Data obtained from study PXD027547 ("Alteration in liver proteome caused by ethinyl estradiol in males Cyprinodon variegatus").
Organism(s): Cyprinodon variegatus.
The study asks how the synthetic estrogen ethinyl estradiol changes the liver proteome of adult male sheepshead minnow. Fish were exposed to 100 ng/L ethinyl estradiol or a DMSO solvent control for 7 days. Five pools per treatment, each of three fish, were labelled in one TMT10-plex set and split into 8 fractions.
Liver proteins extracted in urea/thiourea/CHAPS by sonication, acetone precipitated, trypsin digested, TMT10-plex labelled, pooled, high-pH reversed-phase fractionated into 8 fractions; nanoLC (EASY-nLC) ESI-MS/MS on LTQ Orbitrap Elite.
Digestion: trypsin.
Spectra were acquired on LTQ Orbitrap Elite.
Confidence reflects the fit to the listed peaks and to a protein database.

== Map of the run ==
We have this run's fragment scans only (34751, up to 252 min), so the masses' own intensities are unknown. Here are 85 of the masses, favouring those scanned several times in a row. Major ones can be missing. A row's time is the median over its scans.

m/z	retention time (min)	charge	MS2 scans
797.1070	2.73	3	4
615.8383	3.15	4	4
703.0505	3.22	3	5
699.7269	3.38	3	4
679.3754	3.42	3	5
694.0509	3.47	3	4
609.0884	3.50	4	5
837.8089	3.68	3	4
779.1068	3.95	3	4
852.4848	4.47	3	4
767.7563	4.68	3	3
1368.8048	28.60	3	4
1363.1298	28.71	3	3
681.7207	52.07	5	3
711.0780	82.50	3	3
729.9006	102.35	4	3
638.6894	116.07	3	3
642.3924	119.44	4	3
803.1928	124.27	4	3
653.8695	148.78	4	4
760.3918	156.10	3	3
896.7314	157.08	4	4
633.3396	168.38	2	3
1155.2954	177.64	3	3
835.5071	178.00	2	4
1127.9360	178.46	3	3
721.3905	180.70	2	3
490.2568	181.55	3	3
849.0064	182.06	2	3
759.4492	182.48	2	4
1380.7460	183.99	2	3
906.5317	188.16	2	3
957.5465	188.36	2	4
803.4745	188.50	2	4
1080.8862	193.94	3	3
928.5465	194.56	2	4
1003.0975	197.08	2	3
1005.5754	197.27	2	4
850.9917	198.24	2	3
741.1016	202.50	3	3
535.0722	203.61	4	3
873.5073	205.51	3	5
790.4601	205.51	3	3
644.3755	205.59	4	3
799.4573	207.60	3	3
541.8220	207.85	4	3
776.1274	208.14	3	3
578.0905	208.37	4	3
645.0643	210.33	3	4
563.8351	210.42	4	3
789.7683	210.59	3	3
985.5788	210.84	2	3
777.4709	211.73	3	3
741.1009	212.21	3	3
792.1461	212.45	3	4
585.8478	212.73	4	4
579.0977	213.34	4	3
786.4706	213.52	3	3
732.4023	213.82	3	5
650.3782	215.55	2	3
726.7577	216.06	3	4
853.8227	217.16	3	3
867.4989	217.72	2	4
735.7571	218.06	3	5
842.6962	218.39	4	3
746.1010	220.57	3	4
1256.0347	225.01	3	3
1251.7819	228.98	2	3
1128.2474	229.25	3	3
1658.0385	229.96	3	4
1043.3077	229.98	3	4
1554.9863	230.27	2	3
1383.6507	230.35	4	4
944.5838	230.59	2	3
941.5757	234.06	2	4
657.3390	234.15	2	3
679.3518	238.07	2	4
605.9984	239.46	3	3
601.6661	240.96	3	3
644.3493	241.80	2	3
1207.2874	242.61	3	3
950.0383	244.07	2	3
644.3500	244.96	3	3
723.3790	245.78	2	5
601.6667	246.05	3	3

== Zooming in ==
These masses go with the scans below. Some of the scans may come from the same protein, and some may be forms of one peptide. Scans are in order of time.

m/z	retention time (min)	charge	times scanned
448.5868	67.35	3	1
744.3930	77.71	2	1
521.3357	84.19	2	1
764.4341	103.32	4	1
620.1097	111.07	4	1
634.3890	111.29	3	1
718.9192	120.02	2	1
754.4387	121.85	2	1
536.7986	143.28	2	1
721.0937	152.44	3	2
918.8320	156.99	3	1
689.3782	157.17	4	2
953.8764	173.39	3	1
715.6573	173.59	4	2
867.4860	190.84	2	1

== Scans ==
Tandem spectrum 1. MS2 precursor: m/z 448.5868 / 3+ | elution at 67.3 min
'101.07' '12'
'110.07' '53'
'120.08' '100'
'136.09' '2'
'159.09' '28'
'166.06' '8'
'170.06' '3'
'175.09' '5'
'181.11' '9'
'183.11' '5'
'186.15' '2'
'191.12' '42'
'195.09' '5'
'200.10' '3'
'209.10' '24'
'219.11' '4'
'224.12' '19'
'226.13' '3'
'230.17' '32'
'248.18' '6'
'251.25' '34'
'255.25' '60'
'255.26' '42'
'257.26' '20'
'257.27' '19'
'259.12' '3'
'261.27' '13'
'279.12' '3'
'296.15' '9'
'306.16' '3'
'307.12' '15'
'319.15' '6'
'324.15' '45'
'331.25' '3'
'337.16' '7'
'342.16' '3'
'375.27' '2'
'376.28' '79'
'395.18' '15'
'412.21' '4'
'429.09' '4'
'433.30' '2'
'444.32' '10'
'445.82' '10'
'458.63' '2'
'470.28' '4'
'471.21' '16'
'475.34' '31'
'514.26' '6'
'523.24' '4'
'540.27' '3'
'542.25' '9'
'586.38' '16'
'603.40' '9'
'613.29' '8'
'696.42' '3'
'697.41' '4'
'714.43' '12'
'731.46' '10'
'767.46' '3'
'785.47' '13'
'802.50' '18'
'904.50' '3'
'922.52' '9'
Peak labels: y1 (376.28); y2 (475.34); y3 (603.40); y4 (731.46); y5 (802.50); y6++ (470.28); b2 (219.11); b4 (542.25); b5 (613.29); y3-NH3 (586.38); y4-NH3 (714.43); y5-NH3 (785.47); y6-NH3 (922.52); a2 (191.12); a4 (514.26); int. HA-CO (181.11); int. AQ (200.10); int. HA (209.10); int. WH-CO (296.15); int. WH (324.15); int. HAQ (337.16); int. WHA (395.18); int. FWH (471.21); int. WHAQ (523.24); Q immonium (101.07); H immonium (110.07); F immonium (120.08); W immonium (159.09); cleaved tag (230.17)
Putative peptide: AFWHAQQVK(+229.16) - 99%
Protein: Transketolase (A0A3Q2CQS2)

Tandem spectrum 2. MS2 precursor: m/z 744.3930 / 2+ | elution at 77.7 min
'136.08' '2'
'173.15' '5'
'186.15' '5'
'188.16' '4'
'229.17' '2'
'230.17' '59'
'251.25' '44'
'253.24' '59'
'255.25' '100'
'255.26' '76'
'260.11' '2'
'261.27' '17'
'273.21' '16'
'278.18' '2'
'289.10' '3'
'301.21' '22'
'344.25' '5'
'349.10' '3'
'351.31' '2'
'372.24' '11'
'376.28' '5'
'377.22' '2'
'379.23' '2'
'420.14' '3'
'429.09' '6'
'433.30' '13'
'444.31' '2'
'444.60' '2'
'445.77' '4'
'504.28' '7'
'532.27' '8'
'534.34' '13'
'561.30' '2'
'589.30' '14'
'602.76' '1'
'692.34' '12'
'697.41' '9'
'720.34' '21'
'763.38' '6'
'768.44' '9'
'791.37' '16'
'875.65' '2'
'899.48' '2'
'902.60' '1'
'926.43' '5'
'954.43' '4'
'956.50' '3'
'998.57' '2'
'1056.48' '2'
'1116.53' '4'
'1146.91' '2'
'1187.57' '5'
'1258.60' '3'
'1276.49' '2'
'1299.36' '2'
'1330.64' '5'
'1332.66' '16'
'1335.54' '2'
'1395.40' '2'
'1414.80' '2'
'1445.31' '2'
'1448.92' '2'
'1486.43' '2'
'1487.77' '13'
Peak labels: y1 (376.28); y2 (433.30); y3 (534.34); y4 (697.41); y5 (768.44); y6 (899.48); y7 (956.50); y8 (1116.53); y9 (1187.57); b1 (301.21); b2 (372.24); b3 (532.27); b4 (589.30); b5 (720.34); b6 (791.37); b7 (954.43); a1 (273.21); a2 (344.25); a3 (504.28); a4 (561.30); a5 (692.34); a6 (763.38); a7 (926.43); prec (1487.77); int. GMA (260.11); int. AC(+57.02)G (289.10); int. C(+57.02)GM (349.10); int. AC(+57.02)GM (420.14); Y immonium (136.08); cleaved tag (230.17)
Putative peptide: (+229.16)-AAC(+57.02)GMAYTGK(+229.16) - 99%
Protein: Transketolase (A0A3Q2CQS2)

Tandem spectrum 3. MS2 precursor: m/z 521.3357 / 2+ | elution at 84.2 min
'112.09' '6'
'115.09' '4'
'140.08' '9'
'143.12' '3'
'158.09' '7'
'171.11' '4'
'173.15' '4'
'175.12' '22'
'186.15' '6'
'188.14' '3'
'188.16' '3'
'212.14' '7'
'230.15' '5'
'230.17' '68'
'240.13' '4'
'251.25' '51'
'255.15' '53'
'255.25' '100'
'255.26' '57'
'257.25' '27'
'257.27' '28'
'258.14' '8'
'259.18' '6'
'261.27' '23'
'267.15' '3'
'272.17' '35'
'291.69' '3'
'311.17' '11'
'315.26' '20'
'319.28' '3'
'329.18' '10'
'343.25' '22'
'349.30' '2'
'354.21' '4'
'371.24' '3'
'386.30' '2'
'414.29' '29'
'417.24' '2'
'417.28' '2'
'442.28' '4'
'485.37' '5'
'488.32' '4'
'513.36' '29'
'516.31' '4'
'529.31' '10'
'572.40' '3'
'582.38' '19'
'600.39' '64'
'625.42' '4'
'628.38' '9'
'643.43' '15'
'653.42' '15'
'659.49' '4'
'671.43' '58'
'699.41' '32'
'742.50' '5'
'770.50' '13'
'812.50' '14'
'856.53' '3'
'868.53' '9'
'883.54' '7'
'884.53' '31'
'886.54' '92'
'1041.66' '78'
Peak labels: y1 (175.12); y2 (272.17); y3 (371.24); y4 (442.28); y5 (529.31); y6 (628.38); y7 (699.41); b1 (343.25); b2 (414.29); b3 (513.36); b4 (600.39); b5 (671.43); b6 (770.50); y1-NH3 (158.09); y2-NH3 (255.15); y3-NH3 (354.21); b4-H2O (582.38); b5-H2O (653.42); a1 (315.26); a2 (386.30); a3 (485.37); a4 (572.40); a5 (643.43); a6 (742.50); prec (1041.66); int. AVS-H2O (240.13); int. AVS (258.14); int. AVSA (329.18); R-NH3 immonium (112.09); cleaved tag (230.17)
Putative peptide: (+229.16)-LAVSAVPR - 99%
Protein: Transketolase (A0A3Q2CQS2)

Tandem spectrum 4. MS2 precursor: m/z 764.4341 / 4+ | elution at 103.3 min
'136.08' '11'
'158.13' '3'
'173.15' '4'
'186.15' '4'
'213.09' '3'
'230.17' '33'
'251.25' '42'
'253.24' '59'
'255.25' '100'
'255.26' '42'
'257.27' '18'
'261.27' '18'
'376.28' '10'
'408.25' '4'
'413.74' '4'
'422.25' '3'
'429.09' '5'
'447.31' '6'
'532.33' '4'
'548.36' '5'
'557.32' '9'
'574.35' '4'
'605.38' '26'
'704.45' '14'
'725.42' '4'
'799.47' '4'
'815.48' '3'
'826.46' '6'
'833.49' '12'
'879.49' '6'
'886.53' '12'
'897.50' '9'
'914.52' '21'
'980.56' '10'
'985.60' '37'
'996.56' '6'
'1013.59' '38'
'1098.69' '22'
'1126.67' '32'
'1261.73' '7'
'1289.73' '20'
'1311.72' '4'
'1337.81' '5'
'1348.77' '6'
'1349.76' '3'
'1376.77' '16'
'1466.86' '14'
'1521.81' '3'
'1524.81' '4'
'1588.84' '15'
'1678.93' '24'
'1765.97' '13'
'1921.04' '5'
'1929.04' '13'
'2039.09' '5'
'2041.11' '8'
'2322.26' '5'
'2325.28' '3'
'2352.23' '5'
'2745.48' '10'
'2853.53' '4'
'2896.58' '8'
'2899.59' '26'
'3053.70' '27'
Peak labels: y1 (376.28); y2 (447.31); y3 (548.36); y4 (605.38); y5 (704.45); y6 (833.49); y7 (980.56); y8 (1337.81); y9 (1466.86); y11 (1678.93); y12 (1765.97); y13 (1929.04); b3 (574.35); b6++ (422.25); b7 (914.52); b8 (1013.59); b9 (1126.67); b10 (1289.73); b11 (1376.77); b13 (1588.84); y6-H2O (815.48); b3-NH3 (557.32); b5-NH3 (725.42); b6-NH3 (826.46); b6-NH3++ (413.74); b7-NH3 (897.50); b8-NH3 (996.56); a7 (886.53); a8 (985.60); a9 (1098.69); a11 (1348.77); Y immonium (136.08); cleaved tag (230.17)
Putative peptide: (+229.16)-TSRPATAVIYSPDEK(+229.16)FEVGTAK(+229.16) - 99%
Protein: Transketolase (A0A3Q2CQS2)

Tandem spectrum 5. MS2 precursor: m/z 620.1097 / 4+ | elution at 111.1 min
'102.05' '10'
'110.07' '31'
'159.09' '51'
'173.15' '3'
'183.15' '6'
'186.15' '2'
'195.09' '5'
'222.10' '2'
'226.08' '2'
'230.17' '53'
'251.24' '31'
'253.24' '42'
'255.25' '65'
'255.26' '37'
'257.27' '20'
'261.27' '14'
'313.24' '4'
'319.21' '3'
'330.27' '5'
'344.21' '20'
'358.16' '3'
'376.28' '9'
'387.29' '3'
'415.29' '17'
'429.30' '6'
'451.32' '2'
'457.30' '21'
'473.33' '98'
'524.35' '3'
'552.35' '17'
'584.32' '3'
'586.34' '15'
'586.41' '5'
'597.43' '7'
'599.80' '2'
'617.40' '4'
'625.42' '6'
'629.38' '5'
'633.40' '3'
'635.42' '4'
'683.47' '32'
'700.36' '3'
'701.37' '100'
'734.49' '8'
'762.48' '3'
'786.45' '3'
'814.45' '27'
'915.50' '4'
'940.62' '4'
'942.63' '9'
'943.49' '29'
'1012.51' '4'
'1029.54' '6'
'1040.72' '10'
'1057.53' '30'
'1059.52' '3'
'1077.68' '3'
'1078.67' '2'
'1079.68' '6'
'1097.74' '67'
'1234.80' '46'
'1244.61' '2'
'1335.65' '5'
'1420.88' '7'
Peak labels: y1 (376.28); y2 (473.33); y3 (586.41); y4 (683.47); y5 (1040.72); y6 (1097.74); y7 (1234.80); y8 (1420.88); b1 (344.21); b2 (457.30); b3 (586.34); b4 (701.37); b5 (814.45); b6 (943.49); b7 (1057.53); a2 (429.30); a5 (786.45); a6 (915.50); a7 (1029.54); int. HG (195.09); int. IED (358.16); int. GK(+229.16)-CO (387.29); int. GK(+229.16) (415.29); int. HGK(+229.16) (552.35); int. GK(+229.16)PI (625.42); E immonium (102.05); H immonium (110.07); W immonium (159.09); cleaved tag (230.17)
Putative peptide: (+229.16)-NIEDLENWHGK(+229.16)PIPK(+229.16) - 99%
Protein: Transketolase (A0A3Q2CQS2)

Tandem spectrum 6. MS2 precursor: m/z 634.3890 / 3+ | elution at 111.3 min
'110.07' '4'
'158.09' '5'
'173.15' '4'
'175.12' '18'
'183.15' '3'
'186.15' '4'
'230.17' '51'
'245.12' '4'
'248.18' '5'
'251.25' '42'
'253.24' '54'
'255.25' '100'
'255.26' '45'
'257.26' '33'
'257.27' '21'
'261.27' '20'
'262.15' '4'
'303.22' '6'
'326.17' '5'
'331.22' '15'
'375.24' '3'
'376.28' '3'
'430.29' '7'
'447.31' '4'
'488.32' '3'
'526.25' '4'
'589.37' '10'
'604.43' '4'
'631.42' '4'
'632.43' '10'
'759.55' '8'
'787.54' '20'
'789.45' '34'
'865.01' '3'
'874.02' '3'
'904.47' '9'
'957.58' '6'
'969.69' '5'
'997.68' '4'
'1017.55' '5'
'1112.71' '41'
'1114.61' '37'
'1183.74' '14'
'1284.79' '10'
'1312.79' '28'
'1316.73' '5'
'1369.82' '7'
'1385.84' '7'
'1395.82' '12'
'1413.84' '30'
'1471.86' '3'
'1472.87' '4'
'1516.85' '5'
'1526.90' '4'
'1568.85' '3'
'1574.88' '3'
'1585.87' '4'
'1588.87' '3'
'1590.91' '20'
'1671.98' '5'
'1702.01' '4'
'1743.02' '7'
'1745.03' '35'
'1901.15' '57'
Peak labels: y1 (175.12); y2 (262.15); y3 (375.24); y4 (488.32); y5 (589.37); y7 (789.45); y8 (904.47); y9 (1017.55); y10 (1114.61); y11 (1471.86); b1 (331.22); b2 (430.29); b3 (787.54); b5 (997.68); b6 (1112.71); b7 (1183.74); b8 (1312.79); b9 (1413.84); y1-NH3 (158.09); y2-NH3 (245.12); b9-H2O (1395.82); a1 (303.22); a3 (759.55); a5 (969.69); a8 (1284.79); a9 (1385.84); prec (1901.15); int. PLD (326.17); int. PLDAE (526.25); cleaved tag (230.17); y11 13C (1472.87)
Putative peptide: (+229.16)-TVK(+229.16)PLDAETILSR - 99%
Protein: Transketolase (A0A3Q2CQS2)

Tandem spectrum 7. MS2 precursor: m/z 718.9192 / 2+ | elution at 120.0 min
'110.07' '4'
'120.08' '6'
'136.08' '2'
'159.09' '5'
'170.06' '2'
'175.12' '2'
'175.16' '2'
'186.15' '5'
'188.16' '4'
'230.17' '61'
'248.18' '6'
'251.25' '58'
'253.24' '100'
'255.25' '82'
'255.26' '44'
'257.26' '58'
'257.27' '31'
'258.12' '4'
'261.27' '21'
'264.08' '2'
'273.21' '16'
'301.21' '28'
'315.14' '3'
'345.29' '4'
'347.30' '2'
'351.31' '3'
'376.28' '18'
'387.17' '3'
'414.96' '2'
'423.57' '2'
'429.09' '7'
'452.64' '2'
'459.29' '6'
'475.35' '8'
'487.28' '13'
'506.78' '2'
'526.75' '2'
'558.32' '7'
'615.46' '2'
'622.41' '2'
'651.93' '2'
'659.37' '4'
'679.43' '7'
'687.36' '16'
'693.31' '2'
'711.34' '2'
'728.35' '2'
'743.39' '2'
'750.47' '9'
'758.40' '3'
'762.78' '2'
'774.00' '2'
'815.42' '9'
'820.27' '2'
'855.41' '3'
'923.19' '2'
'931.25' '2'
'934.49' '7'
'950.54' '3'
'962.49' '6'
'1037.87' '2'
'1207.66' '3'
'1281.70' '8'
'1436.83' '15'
Peak labels: y1 (376.28); y2 (475.35); y3 (622.41); y4 (679.43); y5 (750.47); y7 (950.54); b1 (301.21); b2 (487.28); b3 (558.32); b4 (687.36); b5 (758.40); b6 (815.42); b7 (962.49); a1 (273.21); a2 (459.29); a4 (659.37); prec (1436.83); int. WAE (387.17); F immonium (120.08); W immonium (159.09); cleaved tag (230.17)
Putative peptide: (+229.16)-AWAEAGFVK(+229.16) - 99%
Protein: Transketolase (A0A3Q2CQS2)

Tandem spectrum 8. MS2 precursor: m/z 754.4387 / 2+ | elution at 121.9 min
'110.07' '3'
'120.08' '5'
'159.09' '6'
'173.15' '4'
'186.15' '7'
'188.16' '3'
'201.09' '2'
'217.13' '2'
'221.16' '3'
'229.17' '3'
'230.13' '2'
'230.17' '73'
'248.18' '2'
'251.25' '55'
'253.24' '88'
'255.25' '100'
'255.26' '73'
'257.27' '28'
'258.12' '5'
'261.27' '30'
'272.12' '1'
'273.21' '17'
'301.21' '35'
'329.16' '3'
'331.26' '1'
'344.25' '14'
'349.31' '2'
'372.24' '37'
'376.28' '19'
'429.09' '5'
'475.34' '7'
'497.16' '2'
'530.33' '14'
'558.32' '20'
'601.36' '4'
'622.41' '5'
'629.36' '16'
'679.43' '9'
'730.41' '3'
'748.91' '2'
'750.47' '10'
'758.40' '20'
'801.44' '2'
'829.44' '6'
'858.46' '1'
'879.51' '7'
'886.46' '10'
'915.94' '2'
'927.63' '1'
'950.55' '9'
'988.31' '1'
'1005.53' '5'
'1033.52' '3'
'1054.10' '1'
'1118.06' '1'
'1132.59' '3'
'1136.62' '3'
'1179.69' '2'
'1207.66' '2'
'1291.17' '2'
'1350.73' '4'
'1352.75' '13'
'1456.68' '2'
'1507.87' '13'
Against scan 7, the neutral mass is about 71.04 Da heavier. Recurring here: that scan's b1, y1, y2, y3, y4, y5 and y7. Moved by the same mass: that scan's b2 to 558.32 (b3 here), b3 to 629.36 (b4 here), b4 to 758.40 (b5 here), b5 to 829.44 (b6 here), b6 to 886.46 (b7 here).
Peak labels: y1 (376.28); y2 (475.34); y3 (622.41); y4 (679.43); y5 (750.47); y6 (879.51); y7 (950.55); y9 (1207.66); b1 (301.21); b2 (372.24); b3 (558.32); b4 (629.36); b5 (758.40); b6 (829.44); b7 (886.46); b8 (1033.52); b9 (1132.59); a1 (273.21); a2 (344.25); a3 (530.33); a4 (601.36); a5 (730.41); a6 (801.44); a7 (858.46); a8 (1005.53); prec (1507.87); int. AEA (272.12); int. AWA (329.16); F immonium (120.08); W immonium (159.09); cleaved tag (230.17)
Putative peptide: (+229.16)-AAWAEAGFVK(+229.16) - 99%
Protein: Transketolase (A0A3Q2CQS2)

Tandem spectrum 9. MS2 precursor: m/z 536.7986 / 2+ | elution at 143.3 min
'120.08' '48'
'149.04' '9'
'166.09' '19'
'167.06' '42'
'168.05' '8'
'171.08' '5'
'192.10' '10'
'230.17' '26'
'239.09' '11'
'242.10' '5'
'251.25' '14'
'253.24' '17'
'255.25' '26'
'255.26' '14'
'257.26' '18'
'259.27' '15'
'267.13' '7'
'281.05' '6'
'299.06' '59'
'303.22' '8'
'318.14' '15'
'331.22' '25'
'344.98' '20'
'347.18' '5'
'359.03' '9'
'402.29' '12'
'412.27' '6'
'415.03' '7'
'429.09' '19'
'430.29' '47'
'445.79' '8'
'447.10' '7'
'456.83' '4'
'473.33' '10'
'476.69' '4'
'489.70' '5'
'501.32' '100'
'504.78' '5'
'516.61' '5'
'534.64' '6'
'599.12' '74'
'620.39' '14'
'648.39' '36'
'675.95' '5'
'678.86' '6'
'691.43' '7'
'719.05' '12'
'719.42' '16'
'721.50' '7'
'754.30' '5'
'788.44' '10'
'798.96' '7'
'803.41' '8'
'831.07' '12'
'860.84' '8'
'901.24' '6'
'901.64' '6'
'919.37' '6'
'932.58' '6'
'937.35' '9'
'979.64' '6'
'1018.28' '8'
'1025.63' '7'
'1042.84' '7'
Peak labels: y1 (166.09); y2 (267.13); b1 (331.22); b2 (430.29); b3 (501.32); b4 (648.39); b5 (719.42); b2-H2O (412.27); a1 (303.22); a2 (402.29); a3 (473.33); a4 (620.39); a5 (691.43); F immonium (120.08); cleaved tag (230.17)
Putative peptide: (+229.16)-TVAFASTF - 99%
Protein: Transketolase (A0A3Q2CQS2)

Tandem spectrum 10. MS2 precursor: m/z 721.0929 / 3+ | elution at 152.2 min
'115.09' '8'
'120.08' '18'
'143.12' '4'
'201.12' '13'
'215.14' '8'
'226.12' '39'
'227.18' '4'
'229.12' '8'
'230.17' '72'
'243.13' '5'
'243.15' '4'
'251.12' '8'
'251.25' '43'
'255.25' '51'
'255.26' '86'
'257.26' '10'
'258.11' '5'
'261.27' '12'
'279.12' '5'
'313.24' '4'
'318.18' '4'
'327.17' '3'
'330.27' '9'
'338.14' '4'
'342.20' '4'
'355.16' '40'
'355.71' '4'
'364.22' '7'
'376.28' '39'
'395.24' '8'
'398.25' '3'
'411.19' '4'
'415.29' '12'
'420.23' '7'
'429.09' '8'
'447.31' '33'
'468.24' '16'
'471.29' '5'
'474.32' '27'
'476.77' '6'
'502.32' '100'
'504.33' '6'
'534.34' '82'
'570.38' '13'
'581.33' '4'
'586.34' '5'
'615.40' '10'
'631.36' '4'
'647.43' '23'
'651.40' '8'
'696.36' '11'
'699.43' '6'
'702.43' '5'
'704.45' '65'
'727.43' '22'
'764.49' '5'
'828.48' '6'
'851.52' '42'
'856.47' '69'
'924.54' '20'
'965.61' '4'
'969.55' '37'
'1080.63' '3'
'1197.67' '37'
Peak labels: y1 (376.28); y2 (447.31); y3 (534.34); y4 (647.43); y5 (704.45); y6 (851.52); b3 (502.32); b5 (727.43); b5++ (364.22); b6 (856.47); b7 (969.55); b9 (1197.67); b5-NH3++ (355.71); b6-NH3++ (420.23); b7-NH3++ (476.77); a3 (474.32); a5 (699.43); a6 (828.48); int. IS (201.12); int. EL-CO (215.14); int. PQ (226.12); int. LL (227.18); int. LD (229.12); int. EL (243.13); int. QE (258.11); int. IFG (318.18); int. LLD (342.20); int. PQE (355.16); int. GK(+229.16) (415.29); int. PQEL (468.24); int. PQELL (581.33); int. PQELLD (696.36); F immonium (120.08); cleaved tag (230.17)
Putative peptide: SGK(+229.16)PQELLDIFGISAK(+229.16) - 99%
Protein: Transketolase (A0A3Q2CQS2)

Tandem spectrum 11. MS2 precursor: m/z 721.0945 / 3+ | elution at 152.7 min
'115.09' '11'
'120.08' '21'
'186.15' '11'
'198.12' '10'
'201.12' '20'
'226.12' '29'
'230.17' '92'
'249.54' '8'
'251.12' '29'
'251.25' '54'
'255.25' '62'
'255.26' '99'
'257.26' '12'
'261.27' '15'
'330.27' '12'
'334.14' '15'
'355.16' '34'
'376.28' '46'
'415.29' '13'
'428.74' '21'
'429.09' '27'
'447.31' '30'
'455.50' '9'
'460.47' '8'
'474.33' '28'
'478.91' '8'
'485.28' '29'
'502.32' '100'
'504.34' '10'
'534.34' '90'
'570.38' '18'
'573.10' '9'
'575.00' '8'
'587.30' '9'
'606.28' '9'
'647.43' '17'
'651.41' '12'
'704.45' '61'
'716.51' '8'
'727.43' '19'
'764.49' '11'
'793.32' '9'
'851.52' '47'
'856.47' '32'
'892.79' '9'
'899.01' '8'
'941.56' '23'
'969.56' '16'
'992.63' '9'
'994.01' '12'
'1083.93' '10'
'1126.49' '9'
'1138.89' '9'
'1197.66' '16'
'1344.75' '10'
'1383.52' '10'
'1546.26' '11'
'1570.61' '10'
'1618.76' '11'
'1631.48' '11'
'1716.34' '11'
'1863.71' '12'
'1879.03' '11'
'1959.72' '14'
The same precursor as scan 10 and at about the same time. The peaks in common include scan 10's b6, b7, y1, y2, y3, y4, y5 and y6.
Peak labels: y1 (376.28); y2 (447.31); y3 (534.34); y4 (647.43); y5 (704.45); y6 (851.52); b3 (502.32); b5 (727.43); b6 (856.47); b6++ (428.74); b7 (969.56); b7++ (485.28); a3 (474.33); a7 (941.56); int. PQE (355.16); F immonium (120.08); cleaved tag (230.17)
Putative peptide: SGK(+229.16)PQELLDIFGISAK(+229.16) - 99%
Protein: Transketolase (A0A3Q2CQS2)

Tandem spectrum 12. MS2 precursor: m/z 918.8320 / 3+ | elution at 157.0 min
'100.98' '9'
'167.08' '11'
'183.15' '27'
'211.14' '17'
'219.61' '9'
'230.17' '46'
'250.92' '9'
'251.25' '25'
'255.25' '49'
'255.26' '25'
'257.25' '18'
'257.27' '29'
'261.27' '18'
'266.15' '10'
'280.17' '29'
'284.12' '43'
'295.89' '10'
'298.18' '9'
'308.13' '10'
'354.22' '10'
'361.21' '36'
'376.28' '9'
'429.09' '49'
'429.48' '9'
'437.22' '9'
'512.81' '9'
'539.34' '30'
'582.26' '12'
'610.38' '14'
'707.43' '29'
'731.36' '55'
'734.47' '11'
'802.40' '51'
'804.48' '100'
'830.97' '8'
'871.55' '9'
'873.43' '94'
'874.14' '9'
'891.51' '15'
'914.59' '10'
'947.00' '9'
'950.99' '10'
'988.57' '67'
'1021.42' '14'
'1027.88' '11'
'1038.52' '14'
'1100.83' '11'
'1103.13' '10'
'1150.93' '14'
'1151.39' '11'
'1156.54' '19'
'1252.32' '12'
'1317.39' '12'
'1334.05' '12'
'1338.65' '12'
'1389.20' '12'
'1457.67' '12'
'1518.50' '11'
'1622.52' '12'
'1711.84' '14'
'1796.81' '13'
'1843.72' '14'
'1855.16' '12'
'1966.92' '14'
Peak labels: y1 (376.28); y2 (539.34); y3 (610.38); y4 (707.43); y4++ (354.22); y5 (804.48); y6 (891.51); y7 (988.57); b1 (361.21); b5 (731.36); b6 (802.40); b7 (873.43); b10 (1156.54); b12-H2O (1338.65); int. PI-CO (183.15); int. PI (211.14); int. PPA (266.15); int. LSP-H2O (280.17); int. PAD (284.12); int. LSP (298.18); cleaved tag (230.17)
Putative peptide: (+229.16)-MPSADAAPADLSPISLPSPPAYK(+229.16) - 99%
Protein: Transketolase (A0A3Q2CQS2)

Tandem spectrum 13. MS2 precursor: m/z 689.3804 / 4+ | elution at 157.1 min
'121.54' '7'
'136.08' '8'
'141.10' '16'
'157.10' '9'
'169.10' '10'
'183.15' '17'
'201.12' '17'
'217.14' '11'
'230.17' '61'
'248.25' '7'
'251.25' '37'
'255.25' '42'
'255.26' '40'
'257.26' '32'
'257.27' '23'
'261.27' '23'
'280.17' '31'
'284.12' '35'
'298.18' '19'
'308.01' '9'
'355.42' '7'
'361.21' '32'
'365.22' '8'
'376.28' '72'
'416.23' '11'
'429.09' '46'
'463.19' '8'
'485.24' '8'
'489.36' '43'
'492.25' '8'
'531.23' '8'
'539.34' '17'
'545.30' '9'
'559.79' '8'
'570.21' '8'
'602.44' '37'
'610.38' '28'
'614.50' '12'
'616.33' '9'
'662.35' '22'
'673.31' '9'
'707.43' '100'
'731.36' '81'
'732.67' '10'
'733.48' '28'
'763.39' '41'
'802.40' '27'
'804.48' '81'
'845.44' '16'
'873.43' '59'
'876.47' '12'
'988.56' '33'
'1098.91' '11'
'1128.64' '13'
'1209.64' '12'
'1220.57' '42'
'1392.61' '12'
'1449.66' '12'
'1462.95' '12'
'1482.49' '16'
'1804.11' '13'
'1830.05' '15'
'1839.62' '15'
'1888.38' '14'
The same neutral mass as scan 12, at another charge and at about the same time. Recurring here: that scan's b6, b7, y1, y2, y3, y4, y5 and y7.
Peak labels: y1 (376.28); y2 (539.34); y3 (610.38); y4 (707.43); y5 (804.48); y7 (988.56); b1 (361.21); b3 (545.30); b4 (616.33); b5 (731.36); b6 (802.40); b7 (873.43); a7 (845.44); int. LSP-H2O (280.17); int. PAD (284.12); int. LSP (298.18); Y immonium (136.08); cleaved tag (230.17)
Putative peptide: (+229.16)-MPSADAAPADLSPISLPSPPAYK(+229.16) - 90%
Protein: Transketolase (A0A3Q2CQS2)

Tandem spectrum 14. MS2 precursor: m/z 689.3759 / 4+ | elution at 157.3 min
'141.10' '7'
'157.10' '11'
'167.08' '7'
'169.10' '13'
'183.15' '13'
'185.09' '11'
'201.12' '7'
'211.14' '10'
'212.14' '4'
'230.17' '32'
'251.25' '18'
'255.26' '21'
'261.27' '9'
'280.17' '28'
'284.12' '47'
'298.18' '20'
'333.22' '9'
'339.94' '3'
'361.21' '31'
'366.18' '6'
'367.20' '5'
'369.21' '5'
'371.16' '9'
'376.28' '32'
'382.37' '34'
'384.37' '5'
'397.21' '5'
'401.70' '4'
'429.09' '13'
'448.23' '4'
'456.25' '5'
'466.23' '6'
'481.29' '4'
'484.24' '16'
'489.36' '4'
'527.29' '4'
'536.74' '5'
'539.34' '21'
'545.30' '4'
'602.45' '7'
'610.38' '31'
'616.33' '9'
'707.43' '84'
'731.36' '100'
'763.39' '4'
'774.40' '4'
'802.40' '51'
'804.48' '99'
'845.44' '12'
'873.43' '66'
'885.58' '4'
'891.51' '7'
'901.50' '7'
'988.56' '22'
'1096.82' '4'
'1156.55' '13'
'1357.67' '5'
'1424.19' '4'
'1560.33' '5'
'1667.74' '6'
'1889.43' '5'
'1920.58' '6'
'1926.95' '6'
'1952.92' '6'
The same neutral mass as scan 12, in a different charge state and at about the same time. The peaks in common include that scan's b10, y1, y2, y3, y4, y5, y6 and y7.
Peak labels: y1 (376.28); y2 (539.34); y3 (610.38); y4 (707.43); y5 (804.48); y6 (891.51); y7 (988.56); b1 (361.21); b3 (545.30); b4 (616.33); b5 (731.36); b6 (802.40); b7 (873.43); b10 (1156.55); b3-H2O (527.29); a1 (333.22); a6 (774.40); a7 (845.44); int. AP-CO (141.10); int. PS-CO (157.10); int. PS-H2O (167.08); int. AP (169.10); int. PI-CO (183.15); int. PS (185.09); int. LS (201.12); int. PI (211.14); int. LSP-H2O (280.17); int. PAD (284.12); int. LSP (298.18); int. PSAD (371.16); int. PADL (397.21); int. PADLS (484.24); cleaved tag (230.17)
Putative peptide: (+229.16)-MPSADAAPADLSPISLPSPPAYK(+229.16) - 99%
Protein: Transketolase (A0A3Q2CQS2)

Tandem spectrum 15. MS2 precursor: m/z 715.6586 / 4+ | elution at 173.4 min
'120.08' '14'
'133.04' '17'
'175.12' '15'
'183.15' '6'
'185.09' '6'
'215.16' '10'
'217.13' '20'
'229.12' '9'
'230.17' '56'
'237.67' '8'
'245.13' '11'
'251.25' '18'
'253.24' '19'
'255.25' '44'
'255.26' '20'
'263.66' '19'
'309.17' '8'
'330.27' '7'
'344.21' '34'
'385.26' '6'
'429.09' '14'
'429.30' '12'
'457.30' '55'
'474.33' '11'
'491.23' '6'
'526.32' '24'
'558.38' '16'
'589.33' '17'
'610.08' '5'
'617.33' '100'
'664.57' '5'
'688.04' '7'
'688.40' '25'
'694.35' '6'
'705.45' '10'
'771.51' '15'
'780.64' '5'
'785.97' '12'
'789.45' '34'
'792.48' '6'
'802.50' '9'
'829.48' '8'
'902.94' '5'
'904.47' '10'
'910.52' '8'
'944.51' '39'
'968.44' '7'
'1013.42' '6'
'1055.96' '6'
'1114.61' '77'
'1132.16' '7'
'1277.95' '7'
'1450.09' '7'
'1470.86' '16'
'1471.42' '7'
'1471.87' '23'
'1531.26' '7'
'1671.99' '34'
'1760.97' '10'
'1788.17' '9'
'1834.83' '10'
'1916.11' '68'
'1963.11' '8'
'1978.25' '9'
Compared with scan 6, this peptide measures about 958.46 Da heavier. Shared peaks include that scan's y1, y7, y8, y10 and y11.
Peak labels: y1 (175.12); y7 (789.45); y8 (904.47); y10 (1114.61); y11 (1471.87); y12++ (785.97); y13 (1671.99); y15 (1916.11); b1 (344.21); b2 (457.30); b3 (617.33); b5 (829.48); b6 (944.51); a2 (429.30); a3 (589.33); int. PF-CO (217.13); int. ID (229.12); int. PF (245.13); int. TVK(+229.16) (558.38); int. FTVK(+229.16) (705.45); int. PFTVK(+229.16) (802.50); F immonium (120.08); C(cam) immonium (133.04); cleaved tag (230.17)
Putative peptide: (+229.16)-NIC(+57.02)VIDPFTVK(+229.16)PLDAETILSR - 99%
Protein: Transketolase (A0A3Q2CQS2)

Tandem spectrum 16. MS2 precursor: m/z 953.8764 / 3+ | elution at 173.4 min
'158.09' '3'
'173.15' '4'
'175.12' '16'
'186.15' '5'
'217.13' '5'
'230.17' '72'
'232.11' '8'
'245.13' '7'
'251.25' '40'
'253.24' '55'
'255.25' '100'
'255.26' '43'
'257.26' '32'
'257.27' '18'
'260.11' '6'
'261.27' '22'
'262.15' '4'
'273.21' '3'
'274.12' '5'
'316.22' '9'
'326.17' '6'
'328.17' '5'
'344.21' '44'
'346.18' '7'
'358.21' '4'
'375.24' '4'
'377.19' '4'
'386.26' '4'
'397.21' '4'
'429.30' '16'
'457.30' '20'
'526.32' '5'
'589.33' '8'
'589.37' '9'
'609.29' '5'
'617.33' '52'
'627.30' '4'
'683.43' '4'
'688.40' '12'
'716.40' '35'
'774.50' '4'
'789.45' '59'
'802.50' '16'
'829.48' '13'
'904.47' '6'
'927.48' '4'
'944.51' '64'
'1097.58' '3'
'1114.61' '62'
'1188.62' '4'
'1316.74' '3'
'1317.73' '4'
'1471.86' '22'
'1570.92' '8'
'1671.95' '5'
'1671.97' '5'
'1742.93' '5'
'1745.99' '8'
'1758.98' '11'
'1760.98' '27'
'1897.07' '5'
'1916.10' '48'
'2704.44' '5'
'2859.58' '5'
The same neutral mass as scan 15, at another charge and at about the same time. Recurring here: that scan's b6, y1, y7, y8, y10, y11, y13 and y15.
Peak labels: y1 (175.12); y2 (262.15); y3 (375.24); y5 (589.37); y7 (789.45); y8 (904.47); y10 (1114.61); y11 (1471.86); y13 (1671.97); y15 (1916.10); b1 (344.21); b2 (457.30); b3 (617.33); b4 (716.40); b5 (829.48); b6 (944.51); b11 (1745.99); y1-NH3 (158.09); y2-NH3 (245.13); y3-NH3 (358.21); y10-NH3 (1097.58); b6-NH3 (927.48); a1 (316.22); a2 (429.30); a3 (589.33); a4 (688.40); int. C(+57.02)V-CO (232.11); int. C(+57.02)V (260.11); int. IC(+57.02) (274.12); int. IDP (326.17); int. PFT-H2O (328.17); int. PFT (346.18); int. PLDA (397.21); int. PLDAET (627.30); int. K(+229.16)PLD (683.43); int. PFTVK(+229.16) (802.50); cleaved tag (230.17)
Putative peptide: (+229.16)-NIC(+57.02)VIDPFTVK(+229.16)PLDAETILSR - 99%
Protein: Transketolase (A0A3Q2CQS2)

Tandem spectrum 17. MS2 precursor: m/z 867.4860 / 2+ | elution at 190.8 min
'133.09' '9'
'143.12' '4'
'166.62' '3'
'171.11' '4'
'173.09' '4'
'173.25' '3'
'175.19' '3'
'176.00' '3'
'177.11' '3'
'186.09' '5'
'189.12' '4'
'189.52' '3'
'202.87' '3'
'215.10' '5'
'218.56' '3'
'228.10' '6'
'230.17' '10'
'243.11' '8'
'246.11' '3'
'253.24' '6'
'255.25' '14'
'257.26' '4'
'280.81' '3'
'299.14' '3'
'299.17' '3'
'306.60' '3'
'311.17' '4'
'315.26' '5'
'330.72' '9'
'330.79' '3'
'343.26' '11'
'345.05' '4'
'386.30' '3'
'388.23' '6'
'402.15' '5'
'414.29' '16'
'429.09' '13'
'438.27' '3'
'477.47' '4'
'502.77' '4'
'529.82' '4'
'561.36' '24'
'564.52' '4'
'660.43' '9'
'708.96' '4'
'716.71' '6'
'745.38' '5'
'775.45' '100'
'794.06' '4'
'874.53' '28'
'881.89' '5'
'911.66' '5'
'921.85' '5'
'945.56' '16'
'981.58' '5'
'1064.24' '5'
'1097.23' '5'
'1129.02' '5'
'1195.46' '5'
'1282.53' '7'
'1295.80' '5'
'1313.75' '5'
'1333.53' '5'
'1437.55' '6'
Peak labels: y2 (189.12); b1 (343.26); b2 (414.29); b3 (561.36); b4 (660.43); b5 (775.45); b6 (874.53); b7 (945.56); y2-H2O (171.11); a1 (315.26); a2 (386.30); int. AT (173.09); int. GQ (186.09); int. VD (215.10); int. TGS-H2O (228.10); int. GQG (243.11); int. TGS (246.11); int. LGQ (299.17); cleaved tag (230.17)
Putative peptide: (+229.16)-LAFVDVATGSLGQGLG - 99%
Protein: Transketolase (A0A3Q2CQS2)

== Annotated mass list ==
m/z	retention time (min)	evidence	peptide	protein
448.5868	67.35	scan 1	AFWHAQQVK(+229.16)	Transketolase (A0A3Q2CQS2)
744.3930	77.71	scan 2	(+229.16)-AAC(+57.02)GMAYTGK(+229.16)	Transketolase (A0A3Q2CQS2)
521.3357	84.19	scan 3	(+229.16)-LAVSAVPR	Transketolase (A0A3Q2CQS2)
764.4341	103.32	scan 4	(+229.16)-TSRPATAVIYSPDEK(+229.16)FEVGTAK(+229.16)	Transketolase (A0A3Q2CQS2)
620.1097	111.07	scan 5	(+229.16)-NIEDLENWHGK(+229.16)PIPK(+229.16)	Transketolase (A0A3Q2CQS2)
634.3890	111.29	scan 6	(+229.16)-TVK(+229.16)PLDAETILSR	Transketolase (A0A3Q2CQS2)
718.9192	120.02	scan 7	(+229.16)-AWAEAGFVK(+229.16)	Transketolase (A0A3Q2CQS2)
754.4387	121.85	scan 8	(+229.16)-AAWAEAGFVK(+229.16)	Transketolase (A0A3Q2CQS2)
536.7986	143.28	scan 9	(+229.16)-TVAFASTF	Transketolase (A0A3Q2CQS2)
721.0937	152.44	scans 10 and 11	SGK(+229.16)PQELLDIFGISAK(+229.16)	Transketolase (A0A3Q2CQS2)
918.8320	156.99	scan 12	(+229.16)-MPSADAAPADLSPISLPSPPAYK(+229.16)	Transketolase (A0A3Q2CQS2)
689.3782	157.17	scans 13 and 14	(+229.16)-MPSADAAPADLSPISLPSPPAYK(+229.16)	Transketolase (A0A3Q2CQS2)
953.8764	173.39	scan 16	(+229.16)-NIC(+57.02)VIDPFTVK(+229.16)PLDAETILSR	Transketolase (A0A3Q2CQS2)
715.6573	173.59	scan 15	(+229.16)-NIC(+57.02)VIDPFTVK(+229.16)PLDAETILSR	Transketolase (A0A3Q2CQS2)
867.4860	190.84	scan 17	(+229.16)-LAFVDVATGSLGQGLG	Transketolase (A0A3Q2CQS2)

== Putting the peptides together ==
- Scans 1, 2, 3, 4, 5, 6, 7, 8, 9, 10, 11, 12, 13, 14, 15, 16 and 17: 13 peptides of Transketolase (A0A3Q2CQS2). These scans cover residues 84-93, 115-140, 227-235, 253-267, 292-314, 386-393, 476-497, 532-552 and 591-614 of its 626 residues.